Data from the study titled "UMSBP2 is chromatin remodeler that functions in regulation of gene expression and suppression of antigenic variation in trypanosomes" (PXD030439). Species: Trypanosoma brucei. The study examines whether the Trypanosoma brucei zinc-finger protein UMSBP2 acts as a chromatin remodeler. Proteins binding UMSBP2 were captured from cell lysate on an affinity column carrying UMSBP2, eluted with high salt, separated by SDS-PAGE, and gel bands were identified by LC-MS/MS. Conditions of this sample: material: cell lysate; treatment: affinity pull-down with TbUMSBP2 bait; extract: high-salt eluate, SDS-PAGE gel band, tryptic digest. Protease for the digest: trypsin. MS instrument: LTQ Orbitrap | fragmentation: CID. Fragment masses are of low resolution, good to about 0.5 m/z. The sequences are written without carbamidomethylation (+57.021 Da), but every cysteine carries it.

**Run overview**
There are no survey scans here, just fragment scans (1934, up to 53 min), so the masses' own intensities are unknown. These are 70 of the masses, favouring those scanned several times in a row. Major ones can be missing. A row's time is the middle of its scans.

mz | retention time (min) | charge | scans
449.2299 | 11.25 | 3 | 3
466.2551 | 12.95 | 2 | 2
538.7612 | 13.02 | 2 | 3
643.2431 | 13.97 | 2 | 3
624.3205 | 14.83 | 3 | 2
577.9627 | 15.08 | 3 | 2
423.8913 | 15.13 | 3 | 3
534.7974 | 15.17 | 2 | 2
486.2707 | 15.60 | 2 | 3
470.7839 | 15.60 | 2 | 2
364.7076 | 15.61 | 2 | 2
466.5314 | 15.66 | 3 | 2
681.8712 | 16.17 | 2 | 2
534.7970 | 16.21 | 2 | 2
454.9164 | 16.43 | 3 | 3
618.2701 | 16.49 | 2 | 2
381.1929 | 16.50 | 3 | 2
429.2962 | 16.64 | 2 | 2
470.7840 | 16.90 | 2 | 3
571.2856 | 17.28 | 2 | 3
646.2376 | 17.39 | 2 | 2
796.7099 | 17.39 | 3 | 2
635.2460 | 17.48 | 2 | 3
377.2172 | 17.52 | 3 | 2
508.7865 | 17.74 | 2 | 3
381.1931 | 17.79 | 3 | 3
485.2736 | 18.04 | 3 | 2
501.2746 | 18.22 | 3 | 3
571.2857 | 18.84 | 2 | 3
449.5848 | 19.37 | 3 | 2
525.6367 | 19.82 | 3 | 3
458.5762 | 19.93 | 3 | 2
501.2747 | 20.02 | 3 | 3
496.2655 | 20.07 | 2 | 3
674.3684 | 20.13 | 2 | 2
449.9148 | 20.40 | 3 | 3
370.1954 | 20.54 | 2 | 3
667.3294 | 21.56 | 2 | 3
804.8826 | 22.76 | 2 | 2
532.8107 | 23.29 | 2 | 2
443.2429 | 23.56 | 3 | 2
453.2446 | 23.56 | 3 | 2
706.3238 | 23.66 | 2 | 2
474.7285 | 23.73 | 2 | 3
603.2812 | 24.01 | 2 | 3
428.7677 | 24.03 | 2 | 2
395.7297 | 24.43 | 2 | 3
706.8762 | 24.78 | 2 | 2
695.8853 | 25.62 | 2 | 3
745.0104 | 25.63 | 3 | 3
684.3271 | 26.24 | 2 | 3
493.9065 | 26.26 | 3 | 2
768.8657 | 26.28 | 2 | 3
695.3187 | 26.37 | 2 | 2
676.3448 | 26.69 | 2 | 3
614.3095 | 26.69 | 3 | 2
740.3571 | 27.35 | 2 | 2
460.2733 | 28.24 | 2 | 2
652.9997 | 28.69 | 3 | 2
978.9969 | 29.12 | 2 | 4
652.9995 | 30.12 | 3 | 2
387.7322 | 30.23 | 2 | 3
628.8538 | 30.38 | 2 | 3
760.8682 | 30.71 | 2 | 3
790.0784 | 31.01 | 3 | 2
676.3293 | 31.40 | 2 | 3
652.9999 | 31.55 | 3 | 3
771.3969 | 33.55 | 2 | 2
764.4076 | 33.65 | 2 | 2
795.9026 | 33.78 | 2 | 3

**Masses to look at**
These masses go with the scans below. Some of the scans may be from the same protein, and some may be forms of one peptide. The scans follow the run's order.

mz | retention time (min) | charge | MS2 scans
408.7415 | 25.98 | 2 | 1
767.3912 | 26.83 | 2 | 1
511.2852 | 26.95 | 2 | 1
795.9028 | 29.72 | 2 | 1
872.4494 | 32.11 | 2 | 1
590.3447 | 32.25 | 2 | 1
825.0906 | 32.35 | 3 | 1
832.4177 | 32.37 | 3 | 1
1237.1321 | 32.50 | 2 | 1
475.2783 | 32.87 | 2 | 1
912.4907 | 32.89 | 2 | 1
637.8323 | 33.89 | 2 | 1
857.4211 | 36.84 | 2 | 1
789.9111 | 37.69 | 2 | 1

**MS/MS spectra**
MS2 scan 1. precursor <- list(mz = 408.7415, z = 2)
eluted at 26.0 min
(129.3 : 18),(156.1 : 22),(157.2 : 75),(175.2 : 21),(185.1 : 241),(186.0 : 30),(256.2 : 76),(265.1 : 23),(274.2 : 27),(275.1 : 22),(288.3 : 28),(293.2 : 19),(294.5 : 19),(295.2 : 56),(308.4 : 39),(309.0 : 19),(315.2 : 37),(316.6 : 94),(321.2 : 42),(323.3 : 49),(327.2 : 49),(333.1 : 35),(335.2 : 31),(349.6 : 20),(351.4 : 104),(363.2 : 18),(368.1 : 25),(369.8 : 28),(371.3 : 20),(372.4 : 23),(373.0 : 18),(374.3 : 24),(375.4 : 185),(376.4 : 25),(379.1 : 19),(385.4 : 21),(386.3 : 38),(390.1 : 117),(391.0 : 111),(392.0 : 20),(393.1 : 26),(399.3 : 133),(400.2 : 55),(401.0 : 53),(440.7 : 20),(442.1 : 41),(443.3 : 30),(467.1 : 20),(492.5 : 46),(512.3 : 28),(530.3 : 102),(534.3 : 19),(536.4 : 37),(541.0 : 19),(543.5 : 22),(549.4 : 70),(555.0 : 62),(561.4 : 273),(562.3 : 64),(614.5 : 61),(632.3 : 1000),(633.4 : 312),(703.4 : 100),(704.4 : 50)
Potential peptides:
#1 IAAWTVR [confident, 99%]
Protein: Flagellar radial spoke component, putative (Tb11.02.2060, Q385W9)
Fragment assignments: 175.2 (y1), 185.1 (b2), 274.2 (y2), 316.6 (y5^2), 375.4 (y3), 376.4 (y3 M+1), 561.4 (y4), 562.3 (y4 M+1), 632.3 (y5), 633.4 (y5 M+1), 703.4 (y6), 704.4 (y6 M+1)

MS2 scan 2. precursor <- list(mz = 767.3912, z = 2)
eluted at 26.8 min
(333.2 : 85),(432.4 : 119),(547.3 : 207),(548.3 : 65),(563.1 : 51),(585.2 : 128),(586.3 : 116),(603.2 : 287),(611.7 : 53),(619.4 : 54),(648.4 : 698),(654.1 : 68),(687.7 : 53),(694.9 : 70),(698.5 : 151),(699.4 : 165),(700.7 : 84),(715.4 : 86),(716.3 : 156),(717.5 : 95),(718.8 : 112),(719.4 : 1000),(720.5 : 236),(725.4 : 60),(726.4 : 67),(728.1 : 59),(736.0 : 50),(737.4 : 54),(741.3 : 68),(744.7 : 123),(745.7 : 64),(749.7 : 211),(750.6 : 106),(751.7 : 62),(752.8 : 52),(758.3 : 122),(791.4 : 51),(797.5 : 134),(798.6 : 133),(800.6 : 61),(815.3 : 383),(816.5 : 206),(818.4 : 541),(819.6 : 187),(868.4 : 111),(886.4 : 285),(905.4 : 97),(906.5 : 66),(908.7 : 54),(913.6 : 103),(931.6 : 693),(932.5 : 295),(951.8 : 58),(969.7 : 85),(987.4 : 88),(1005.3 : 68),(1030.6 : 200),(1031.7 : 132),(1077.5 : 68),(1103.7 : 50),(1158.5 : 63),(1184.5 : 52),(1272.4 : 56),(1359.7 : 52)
Potential peptides:
#1 SGACQVLVATDVASR [confident, 99%]
Protein: Probable eukaryotic initiation factor 4A (Tb10.61.2130, Q388E8)
Fragment assignments: 333.2 (y3), 432.4 (y4), 547.3 (y5), 548.3 (y5 M+1), 585.2 (b6-H2O), 603.2 (b6), 648.4 (y6), 699.4 (b7-NH3), 716.3 (b7), 717.5 (b7 M+1), 719.4 (y7), 720.5 (y7 M+1), 758.3 (prec-H2O^2), 800.6 (y8-H2O), 815.3 (b8), 816.5 (b8 M+1), 818.4 (y8), 819.6 (y8 M+1), 868.4 (b9-H2O), 886.4 (b9), 931.6 (y9), 932.5 (y9 M+1), 987.4 (b10), 1030.6 (y10), 1031.7 (y10 M+1), 1184.5 (b12-NH3), 1359.7 (b14)

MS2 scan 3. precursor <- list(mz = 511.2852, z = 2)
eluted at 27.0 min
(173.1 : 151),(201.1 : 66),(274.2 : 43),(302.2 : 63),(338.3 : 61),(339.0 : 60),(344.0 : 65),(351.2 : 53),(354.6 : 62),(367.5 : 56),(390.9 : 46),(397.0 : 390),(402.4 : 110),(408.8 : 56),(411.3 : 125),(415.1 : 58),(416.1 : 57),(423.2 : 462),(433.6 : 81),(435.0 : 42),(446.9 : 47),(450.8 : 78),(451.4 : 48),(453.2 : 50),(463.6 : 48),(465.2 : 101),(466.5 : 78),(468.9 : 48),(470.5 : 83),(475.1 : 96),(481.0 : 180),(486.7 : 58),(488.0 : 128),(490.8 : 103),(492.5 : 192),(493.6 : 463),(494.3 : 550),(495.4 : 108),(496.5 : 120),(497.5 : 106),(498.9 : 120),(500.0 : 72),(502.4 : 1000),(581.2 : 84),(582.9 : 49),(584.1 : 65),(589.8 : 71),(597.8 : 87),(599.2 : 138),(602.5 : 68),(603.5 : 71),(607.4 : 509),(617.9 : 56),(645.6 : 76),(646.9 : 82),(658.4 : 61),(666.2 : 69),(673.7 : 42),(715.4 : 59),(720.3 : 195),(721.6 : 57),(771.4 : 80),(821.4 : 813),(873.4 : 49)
Potential peptides:
#1 SITLLAM[+15.9949]EK [confident, 99%]
Protein: Flagellar radial spoke component, putative (Tb11.02.2060, Q385W9)
Fragment assignments: 173.1 (a2), 201.1 (b2), 274.2 (a3), 302.2 (b3), 402.4 (y7-H2O^2), 411.3 (y7^2), 415.1 (b4), 423.2 (y3), 494.3 (y4), 495.4 (y4 M+1), 502.4 (prec-H2O^2), 581.2 (b6-H2O), 599.2 (b6), 607.4 (y5), 720.3 (y6), 821.4 (y7)

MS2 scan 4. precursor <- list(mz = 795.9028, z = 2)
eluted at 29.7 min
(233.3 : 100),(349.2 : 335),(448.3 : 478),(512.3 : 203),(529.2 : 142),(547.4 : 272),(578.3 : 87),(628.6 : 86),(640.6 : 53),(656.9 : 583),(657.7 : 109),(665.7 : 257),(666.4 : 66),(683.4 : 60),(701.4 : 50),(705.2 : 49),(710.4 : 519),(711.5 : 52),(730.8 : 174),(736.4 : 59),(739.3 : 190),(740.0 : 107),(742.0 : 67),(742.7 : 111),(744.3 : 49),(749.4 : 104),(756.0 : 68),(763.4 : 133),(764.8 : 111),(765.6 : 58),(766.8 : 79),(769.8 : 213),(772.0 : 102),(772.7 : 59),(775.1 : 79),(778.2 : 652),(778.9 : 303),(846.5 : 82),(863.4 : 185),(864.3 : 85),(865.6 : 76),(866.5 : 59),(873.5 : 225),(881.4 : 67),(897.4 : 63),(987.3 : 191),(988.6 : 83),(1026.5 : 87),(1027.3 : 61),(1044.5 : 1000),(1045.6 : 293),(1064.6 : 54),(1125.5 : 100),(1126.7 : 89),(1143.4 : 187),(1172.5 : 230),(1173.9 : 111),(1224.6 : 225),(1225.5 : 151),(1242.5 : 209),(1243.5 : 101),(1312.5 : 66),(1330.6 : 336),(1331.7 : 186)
Potential peptides:
#1 IFGTQGNYYVVSSR [confident, 99%]
Protein: Flagellar radial spoke component, putative (Tb11.02.2060, Q385W9)
Fragment assignments: 233.3 (a2), 349.2 (y3), 448.3 (y4), 529.2 (b5-H2O or y5-H2O), 547.4 (y5 or b5), 656.9 (y12-H2O^2), 701.4 (b7-NH3), 710.4 (y6), 711.5 (y6 M+1), 739.3 (y13^2), 863.4 (b8-H2O), 864.3 (b8-H2O M+1), 873.5 (y7), 881.4 (b8), 1026.5 (b9-H2O or y9-H2O), 1044.5 (y9), 1045.6 (y9 M+1), 1125.5 (b10-H2O), 1126.7 (b10-H2O M+1), 1172.5 (y10), 1224.6 (b11-H2O), 1225.5 (b11-H2O M+1), 1242.5 (b11), 1243.5 (b11 M+1), 1330.6 (y12), 1331.7 (y12 M+1)

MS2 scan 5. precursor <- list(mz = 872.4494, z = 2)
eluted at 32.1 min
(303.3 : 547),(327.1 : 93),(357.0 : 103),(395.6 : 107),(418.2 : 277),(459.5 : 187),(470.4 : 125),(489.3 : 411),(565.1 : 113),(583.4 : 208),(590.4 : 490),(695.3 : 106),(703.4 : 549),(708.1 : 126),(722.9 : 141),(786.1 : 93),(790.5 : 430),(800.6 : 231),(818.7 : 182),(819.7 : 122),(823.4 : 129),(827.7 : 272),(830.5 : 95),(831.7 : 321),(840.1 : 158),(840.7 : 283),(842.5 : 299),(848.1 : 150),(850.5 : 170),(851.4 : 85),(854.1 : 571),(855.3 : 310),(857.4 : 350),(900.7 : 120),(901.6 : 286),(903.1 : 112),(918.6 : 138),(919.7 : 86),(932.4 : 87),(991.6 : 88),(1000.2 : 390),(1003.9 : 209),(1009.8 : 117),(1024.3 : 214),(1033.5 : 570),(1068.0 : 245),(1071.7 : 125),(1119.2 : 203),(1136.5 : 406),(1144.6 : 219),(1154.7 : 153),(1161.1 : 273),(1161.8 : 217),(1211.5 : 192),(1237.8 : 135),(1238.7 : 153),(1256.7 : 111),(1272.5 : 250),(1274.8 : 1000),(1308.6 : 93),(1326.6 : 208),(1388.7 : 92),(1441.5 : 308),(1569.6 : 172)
Potential peptides:
#1 ALDGLLQDQSLTADQR [confident, 99%]
Protein: Chaperonin HSP60, mitochondrial (HSP60, Q37683)
Fragment assignments: 303.3 (y2), 418.2 (y3), 470.4 (b5), 489.3 (y4), 583.4 (b6), 590.4 (y5), 703.4 (y6), 722.9 (y13^2), 790.5 (y7), 918.6 (y8), 919.7 (y8 M+1), 1033.5 (y9), 1144.6 (y10-NH3), 1154.7 (b11), 1161.8 (y10), 1237.8 (b12-H2O), 1238.7 (b12-NH3), 1256.7 (y11-H2O), 1274.8 (y11), 1326.6 (b13), 1441.5 (b14)

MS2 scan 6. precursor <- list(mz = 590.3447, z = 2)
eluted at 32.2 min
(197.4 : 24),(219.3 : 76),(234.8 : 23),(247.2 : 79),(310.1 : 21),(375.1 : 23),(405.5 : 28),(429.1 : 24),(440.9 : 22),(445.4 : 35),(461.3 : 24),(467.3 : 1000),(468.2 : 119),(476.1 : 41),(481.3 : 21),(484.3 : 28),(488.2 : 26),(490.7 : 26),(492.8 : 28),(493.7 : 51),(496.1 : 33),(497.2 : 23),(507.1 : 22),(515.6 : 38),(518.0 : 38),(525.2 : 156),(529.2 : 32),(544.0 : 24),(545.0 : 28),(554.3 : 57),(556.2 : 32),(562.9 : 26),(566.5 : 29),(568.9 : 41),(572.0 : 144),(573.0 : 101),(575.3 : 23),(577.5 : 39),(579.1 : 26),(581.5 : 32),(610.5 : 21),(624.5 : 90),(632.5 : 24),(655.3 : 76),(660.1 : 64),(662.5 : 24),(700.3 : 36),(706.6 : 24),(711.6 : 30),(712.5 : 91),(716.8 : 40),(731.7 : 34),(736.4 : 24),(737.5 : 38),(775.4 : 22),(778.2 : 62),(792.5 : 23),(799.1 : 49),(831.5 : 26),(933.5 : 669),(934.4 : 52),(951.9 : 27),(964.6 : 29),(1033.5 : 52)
Potential peptides:
#1 FVPVLVGSAYK [confident, 99%]
Protein: Elongation factor G, mitochondrial (Tb10.70.2190, Q38BA0)
Fragment assignments: 219.3 (a2), 247.2 (b2), 310.1 (y2), 467.3 (y9^2), 525.2 (y5), 556.2 (b5), 624.5 (y6), 655.3 (b6), 712.5 (b7), 933.5 (y9), 934.4 (y9 M+1), 1033.5 (b10)

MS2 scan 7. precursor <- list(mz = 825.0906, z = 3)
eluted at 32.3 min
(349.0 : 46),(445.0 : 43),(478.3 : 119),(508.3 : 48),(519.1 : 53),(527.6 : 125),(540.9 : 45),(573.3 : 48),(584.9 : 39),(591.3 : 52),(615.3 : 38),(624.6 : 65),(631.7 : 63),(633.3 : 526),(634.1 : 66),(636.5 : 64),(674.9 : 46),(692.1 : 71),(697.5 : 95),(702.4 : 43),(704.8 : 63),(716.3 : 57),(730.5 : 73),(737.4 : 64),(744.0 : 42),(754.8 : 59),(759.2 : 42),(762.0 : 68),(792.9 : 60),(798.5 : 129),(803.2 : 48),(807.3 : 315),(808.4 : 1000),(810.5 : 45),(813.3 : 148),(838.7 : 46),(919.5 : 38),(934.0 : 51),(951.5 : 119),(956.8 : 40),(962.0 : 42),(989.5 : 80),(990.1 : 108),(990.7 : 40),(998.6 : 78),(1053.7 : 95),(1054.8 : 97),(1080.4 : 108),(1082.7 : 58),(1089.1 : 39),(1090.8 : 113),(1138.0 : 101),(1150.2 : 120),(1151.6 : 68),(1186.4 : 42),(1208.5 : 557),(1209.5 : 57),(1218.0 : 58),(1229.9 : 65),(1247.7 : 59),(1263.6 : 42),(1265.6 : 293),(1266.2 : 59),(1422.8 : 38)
Potential peptides:
#1 APPEIQTTIEQPDPYTTITTTR [confident, 99%]
Protein: Flagellar radial spoke component, putative (Tb11.02.2060, Q385W9)
Fragment assignments: 478.3 (y4), 508.3 (b5), 527.6 (y9^2), 573.3 (y5-H2O), 591.3 (y5), 633.3 (y11^2), 636.5 (b6), 697.5 (y12^2), 737.4 (b7), 762.0 (y13^2), 919.5 (y16^2), 951.5 (b9), 998.6 (b18^2), 1053.7 (y9), 1080.4 (b10), 1090.8 (b20-H2O^2), 1150.2 (b21^2), 1208.5 (b11), 1209.5 (b11 M+1), 1265.6 (y11)

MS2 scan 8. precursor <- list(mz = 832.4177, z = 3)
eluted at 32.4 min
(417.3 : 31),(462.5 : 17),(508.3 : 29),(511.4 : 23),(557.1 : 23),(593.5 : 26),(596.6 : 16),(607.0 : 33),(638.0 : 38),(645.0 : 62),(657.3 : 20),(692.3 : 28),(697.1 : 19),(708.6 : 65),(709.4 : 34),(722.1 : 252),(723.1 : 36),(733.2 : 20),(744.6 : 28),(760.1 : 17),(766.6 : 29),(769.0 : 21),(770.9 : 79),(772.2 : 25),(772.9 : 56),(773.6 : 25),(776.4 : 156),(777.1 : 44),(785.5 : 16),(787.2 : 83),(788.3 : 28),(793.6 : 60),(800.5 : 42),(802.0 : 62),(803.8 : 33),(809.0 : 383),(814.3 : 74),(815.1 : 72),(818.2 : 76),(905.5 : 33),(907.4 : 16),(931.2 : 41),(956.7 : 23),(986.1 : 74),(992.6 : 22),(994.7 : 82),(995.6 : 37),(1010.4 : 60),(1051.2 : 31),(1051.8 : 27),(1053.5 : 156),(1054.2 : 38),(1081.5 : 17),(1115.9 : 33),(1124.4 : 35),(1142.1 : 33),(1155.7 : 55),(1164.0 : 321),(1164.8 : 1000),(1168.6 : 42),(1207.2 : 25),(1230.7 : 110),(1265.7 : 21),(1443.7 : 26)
Relative to scan 7, this peptide measures about 21.98 Da heavier. The peaks in common include scan 7's b5, y9 and y11. Moved by the same mass, divided by the ion's charge: that scan's b11 to 1230.7, y13^2 to 772.9.
Potential peptides:
#1 APPEIQTTIEQPDPYTTITTTR and a sodium ion in place of a proton (+21.982 Da), position not fixed by the fragments [probable, 90%]
Protein: Flagellar radial spoke component, putative (Tb11.02.2060, Q385W9)
Fragment assignments: 508.3 (b5), 722.1 (b13^2), 772.9 (y13^2), 776.4 (y7-NH3), 793.6 (y7), 956.7 (y8), 994.7 (y17^2), 1053.5 (y9), 1115.9 (y19^2), 1164.0 (y20^2), 1168.6 (y10), 1230.7 (b11), 1265.7 (y11)

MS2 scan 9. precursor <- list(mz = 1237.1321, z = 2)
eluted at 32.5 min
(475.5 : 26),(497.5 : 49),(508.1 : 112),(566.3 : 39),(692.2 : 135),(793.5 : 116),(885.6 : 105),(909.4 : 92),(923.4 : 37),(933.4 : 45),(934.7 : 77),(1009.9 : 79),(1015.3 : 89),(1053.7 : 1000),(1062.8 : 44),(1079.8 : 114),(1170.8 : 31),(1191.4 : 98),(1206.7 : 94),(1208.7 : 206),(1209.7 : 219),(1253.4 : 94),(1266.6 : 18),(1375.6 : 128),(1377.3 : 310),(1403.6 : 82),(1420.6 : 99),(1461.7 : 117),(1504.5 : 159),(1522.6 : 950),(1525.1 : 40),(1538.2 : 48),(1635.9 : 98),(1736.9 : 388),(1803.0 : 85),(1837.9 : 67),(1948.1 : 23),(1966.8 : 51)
Same neutral mass as scan 7, in a different charge state and at about the same time. The peaks in common include that scan's b5, b11 and y9.
Potential peptides:
#1 APPEIQTTIEQPDPYTTITTTR [probable, 90%]
Protein: Flagellar radial spoke component, putative (Tb11.02.2060, Q385W9)
Fragment assignments: 508.1 (b5), 692.2 (y6), 793.5 (y7), 923.4 (a9), 933.4 (b9-H2O), 934.7 (b9-NH3), 1053.7 (y9), 1062.8 (b10-H2O), 1208.7 (b11), 1375.6 (y12-H2O), 1403.6 (b13-NH3), 1420.6 (b13), 1522.6 (y13), 1635.9 (y14), 1736.9 (y15), 1837.9 (y16), 1948.1 (y17-H2O)

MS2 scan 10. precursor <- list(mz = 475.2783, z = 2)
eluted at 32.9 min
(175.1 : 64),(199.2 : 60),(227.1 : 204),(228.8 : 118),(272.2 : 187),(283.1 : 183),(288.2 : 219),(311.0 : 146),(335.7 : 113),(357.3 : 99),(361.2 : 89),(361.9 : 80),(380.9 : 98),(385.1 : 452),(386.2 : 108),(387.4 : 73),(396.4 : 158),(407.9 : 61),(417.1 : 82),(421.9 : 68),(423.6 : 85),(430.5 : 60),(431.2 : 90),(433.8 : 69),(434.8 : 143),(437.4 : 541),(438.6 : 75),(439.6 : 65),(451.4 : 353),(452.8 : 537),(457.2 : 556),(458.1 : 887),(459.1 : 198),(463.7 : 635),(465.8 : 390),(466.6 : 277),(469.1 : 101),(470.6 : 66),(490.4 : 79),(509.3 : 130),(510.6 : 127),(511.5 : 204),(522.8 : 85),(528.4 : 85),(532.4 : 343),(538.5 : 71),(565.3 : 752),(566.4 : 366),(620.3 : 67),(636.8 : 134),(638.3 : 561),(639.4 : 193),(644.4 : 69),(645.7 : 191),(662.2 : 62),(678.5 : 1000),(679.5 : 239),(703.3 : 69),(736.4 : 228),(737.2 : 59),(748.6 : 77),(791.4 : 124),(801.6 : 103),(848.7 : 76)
Potential peptides:
#1 TGLLNYIR [confident, 99%]
Protein: Elongation factor G, mitochondrial (Tb10.70.2190, Q38BA0)
Fragment assignments: 175.1 (y1), 272.2 (b3), 288.2 (y2), 385.1 (b4), 386.2 (b4 M+1), 396.4 (y6^2), 451.4 (y3), 465.8 (prec-H2O^2), 565.3 (y4), 566.4 (y4 M+1), 644.4 (b6-H2O), 678.5 (y5), 679.5 (y5 M+1), 791.4 (y6)

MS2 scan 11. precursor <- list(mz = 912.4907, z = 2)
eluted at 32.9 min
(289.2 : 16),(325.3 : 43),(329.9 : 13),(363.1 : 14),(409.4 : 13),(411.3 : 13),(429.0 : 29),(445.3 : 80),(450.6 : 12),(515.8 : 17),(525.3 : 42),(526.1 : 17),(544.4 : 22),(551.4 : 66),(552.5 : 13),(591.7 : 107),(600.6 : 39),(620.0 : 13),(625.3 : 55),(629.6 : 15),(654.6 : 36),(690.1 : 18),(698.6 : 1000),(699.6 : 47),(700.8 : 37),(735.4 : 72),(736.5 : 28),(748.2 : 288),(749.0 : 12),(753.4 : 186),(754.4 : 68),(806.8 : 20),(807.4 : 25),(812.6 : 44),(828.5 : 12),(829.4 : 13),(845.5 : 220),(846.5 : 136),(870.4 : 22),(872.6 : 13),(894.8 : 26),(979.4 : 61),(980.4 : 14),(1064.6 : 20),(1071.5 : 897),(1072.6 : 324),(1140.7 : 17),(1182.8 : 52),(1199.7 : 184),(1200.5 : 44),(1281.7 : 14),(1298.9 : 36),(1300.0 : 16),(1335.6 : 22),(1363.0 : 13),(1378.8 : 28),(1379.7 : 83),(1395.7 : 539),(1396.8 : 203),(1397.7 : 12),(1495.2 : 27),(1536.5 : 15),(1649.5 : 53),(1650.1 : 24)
Potential peptides:
#1 SLEVPVQPEPGFVGVNR [confident, 99%]
Protein: Flagellar radial spoke component, putative (Tb11.02.2060, Q385W9)
Fragment assignments: 429.0 (b4), 445.3 (y4), 544.4 (y5), 591.7 (y11-H2O^2 or y11-NH3^2), 600.6 (y11^2), 625.3 (b6), 698.6 (y13^2), 735.4 (b7-H2O), 748.2 (y14^2 or y7), 753.4 (b7), 754.4 (b7 M+1), 812.6 (y15^2), 845.5 (y8), 846.5 (y8 M+1), 979.4 (b9), 980.4 (b9 M+1), 1071.5 (y10), 1072.6 (y10 M+1), 1199.7 (y11), 1200.5 (y11 M+1), 1298.9 (y12), 1300.0 (y12 M+1), 1378.8 (y13-NH3), 1379.7 (b13), 1395.7 (y13), 1396.8 (y13 M+1)

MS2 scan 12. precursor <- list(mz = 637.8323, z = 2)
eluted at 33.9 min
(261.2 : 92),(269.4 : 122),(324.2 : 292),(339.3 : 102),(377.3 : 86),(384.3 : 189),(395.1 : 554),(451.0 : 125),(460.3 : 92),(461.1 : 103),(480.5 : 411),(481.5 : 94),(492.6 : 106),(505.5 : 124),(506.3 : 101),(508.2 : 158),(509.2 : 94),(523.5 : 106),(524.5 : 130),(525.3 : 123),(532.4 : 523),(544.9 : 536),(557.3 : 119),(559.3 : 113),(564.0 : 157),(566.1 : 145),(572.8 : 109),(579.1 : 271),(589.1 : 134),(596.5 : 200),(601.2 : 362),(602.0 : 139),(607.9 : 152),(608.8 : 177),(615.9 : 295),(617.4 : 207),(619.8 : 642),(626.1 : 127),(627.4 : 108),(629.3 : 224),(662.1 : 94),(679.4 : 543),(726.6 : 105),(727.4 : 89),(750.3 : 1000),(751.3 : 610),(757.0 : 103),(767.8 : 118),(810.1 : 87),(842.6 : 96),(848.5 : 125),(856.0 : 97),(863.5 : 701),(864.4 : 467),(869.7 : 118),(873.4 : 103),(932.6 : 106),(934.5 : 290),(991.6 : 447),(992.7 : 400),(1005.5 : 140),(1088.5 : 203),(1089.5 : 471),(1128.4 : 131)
Potential peptides:
#1 WPGAIAFAAEGGK [confident, 99%]
Protein: Flagellar radial spoke component, putative (Tb11.02.2060, Q385W9)
Fragment assignments: 261.2 (y3), 384.3 (a4), 461.1 (y5), 532.4 (y6), 544.9 (y12^2), 596.5 (b6), 679.4 (y7), 750.3 (y8), 751.3 (y8 M+1), 863.5 (y9), 864.4 (y9 M+1), 934.5 (y10), 991.6 (y11), 1088.5 (y12)

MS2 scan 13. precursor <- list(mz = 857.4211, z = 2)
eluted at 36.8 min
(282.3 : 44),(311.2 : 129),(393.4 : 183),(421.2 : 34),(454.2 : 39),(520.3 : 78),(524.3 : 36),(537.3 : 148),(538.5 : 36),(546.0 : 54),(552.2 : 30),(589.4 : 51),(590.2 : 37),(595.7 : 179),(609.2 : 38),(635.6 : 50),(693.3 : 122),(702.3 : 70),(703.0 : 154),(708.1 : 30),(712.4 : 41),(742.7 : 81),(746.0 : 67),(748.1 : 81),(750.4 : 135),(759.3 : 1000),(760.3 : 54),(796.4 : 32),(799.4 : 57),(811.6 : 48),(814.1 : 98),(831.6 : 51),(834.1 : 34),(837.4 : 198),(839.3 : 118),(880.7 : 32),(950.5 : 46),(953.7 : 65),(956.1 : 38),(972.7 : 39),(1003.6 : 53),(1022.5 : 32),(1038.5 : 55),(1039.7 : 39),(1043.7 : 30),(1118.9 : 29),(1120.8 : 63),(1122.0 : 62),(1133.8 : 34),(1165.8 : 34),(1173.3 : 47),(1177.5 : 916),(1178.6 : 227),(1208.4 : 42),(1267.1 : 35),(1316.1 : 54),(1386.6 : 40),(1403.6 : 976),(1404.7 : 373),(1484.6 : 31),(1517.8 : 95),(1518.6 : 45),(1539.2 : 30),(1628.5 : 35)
Potential peptides:
#1 PVNPEPQDLEAMFAR [confident, 99%]
Protein: Flagellar radial spoke component, putative (Tb11.02.2060, Q385W9)
Fragment assignments: 311.2 (b3), 393.4 (y3), 520.3 (b5-NH3), 524.3 (y4), 537.3 (b5), 538.5 (b5 M+1), 589.4 (y10^2), 693.3 (y12-H2O^2), 750.4 (y13-H2O^2), 759.3 (y13^2), 837.4 (y7), 972.7 (b9-H2O), 1177.5 (y10), 1178.6 (y10 M+1), 1386.6 (y12-NH3), 1403.6 (y12), 1404.7 (y12 M+1), 1517.8 (y13)

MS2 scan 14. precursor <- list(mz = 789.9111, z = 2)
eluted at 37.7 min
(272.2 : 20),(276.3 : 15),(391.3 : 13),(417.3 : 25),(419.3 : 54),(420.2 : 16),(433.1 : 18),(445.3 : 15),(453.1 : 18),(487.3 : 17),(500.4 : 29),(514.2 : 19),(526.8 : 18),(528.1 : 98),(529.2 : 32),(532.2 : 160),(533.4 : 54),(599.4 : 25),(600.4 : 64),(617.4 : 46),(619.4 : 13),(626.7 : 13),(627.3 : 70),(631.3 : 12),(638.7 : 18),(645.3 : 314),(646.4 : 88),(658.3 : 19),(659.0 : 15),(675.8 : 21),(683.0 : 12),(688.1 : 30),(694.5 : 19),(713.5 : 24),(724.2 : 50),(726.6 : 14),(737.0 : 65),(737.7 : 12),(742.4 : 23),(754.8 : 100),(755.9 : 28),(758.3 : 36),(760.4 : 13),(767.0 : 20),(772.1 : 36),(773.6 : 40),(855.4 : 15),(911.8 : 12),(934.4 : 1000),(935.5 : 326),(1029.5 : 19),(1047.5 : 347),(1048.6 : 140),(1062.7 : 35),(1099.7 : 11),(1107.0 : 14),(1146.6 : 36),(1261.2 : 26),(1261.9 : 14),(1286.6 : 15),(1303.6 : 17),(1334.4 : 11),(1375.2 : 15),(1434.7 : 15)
Potential peptides:
#1 GFIDVLPIDM[+15.9949]SVEK [confident, 99%]
Protein: Elongation factor G, mitochondrial (Tb10.70.2190, Q38BA0)
Fragment assignments: 419.3 (y7^2), 532.2 (b5), 533.4 (b5 M+1), 617.4 (a6), 627.3 (b6-H2O), 645.3 (b6), 646.4 (b6 M+1), 688.1 (y12^2), 724.2 (y6), 742.4 (b7), 855.4 (b8), 934.4 (y8), 935.5 (y8 M+1), 1047.5 (y9), 1048.6 (y9 M+1), 1146.6 (y10)

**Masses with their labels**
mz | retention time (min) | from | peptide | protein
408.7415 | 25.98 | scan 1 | IAAWTVR | Flagellar radial spoke component, putative (Q385W9)
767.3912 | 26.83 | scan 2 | SGACQVLVATDVASR | Probable eukaryotic initiation factor 4A (Q388E8)
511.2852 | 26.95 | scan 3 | SITLLAM[+15.9949]EK | Flagellar radial spoke component, putative (Q385W9)
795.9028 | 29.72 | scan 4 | IFGTQGNYYVVSSR | Flagellar radial spoke component, putative (Q385W9)
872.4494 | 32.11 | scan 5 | ALDGLLQDQSLTADQR | HSP60
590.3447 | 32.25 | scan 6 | FVPVLVGSAYK | Elongation factor G, mitochondrial (Q38BA0)
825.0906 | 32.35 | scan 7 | APPEIQTTIEQPDPYTTITTTR | Flagellar radial spoke component, putative (Q385W9)
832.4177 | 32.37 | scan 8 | APPEIQTTIEQPDPYTTITTTR plus a sodium ion in place of a proton (+21.982 Da), site not determined | Flagellar radial spoke component, putative (Q385W9)
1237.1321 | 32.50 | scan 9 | APPEIQTTIEQPDPYTTITTTR | Flagellar radial spoke component, putative (Q385W9)
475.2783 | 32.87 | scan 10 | TGLLNYIR | Elongation factor G, mitochondrial (Q38BA0)
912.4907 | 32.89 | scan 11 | SLEVPVQPEPGFVGVNR | Flagellar radial spoke component, putative (Q385W9)
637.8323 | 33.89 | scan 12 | WPGAIAFAAEGGK | Flagellar radial spoke component, putative (Q385W9)
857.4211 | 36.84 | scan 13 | PVNPEPQDLEAMFAR | Flagellar radial spoke component, putative (Q385W9)
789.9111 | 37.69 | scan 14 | GFIDVLPIDM[+15.9949]SVEK | Elongation factor G, mitochondrial (Q38BA0)

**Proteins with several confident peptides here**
- Scans 1, 3, 4, 7, 8, 9, 11, 12 and 13: 7 peptides of Flagellar radial spoke component, putative (Tb11.02.2060, Q385W9). These scans cover residues 2-16, 102-123, 160-168, 179-192, 215-231, 479-485 and 504-516 of its 585 residues.
- Scans 6, 10 and 14: 3 peptides of Elongation factor G, mitochondrial (Tb10.70.2190, Q38BA0). These scans cover residues 275-285, 354-361 and 546-559 of its 746 residues.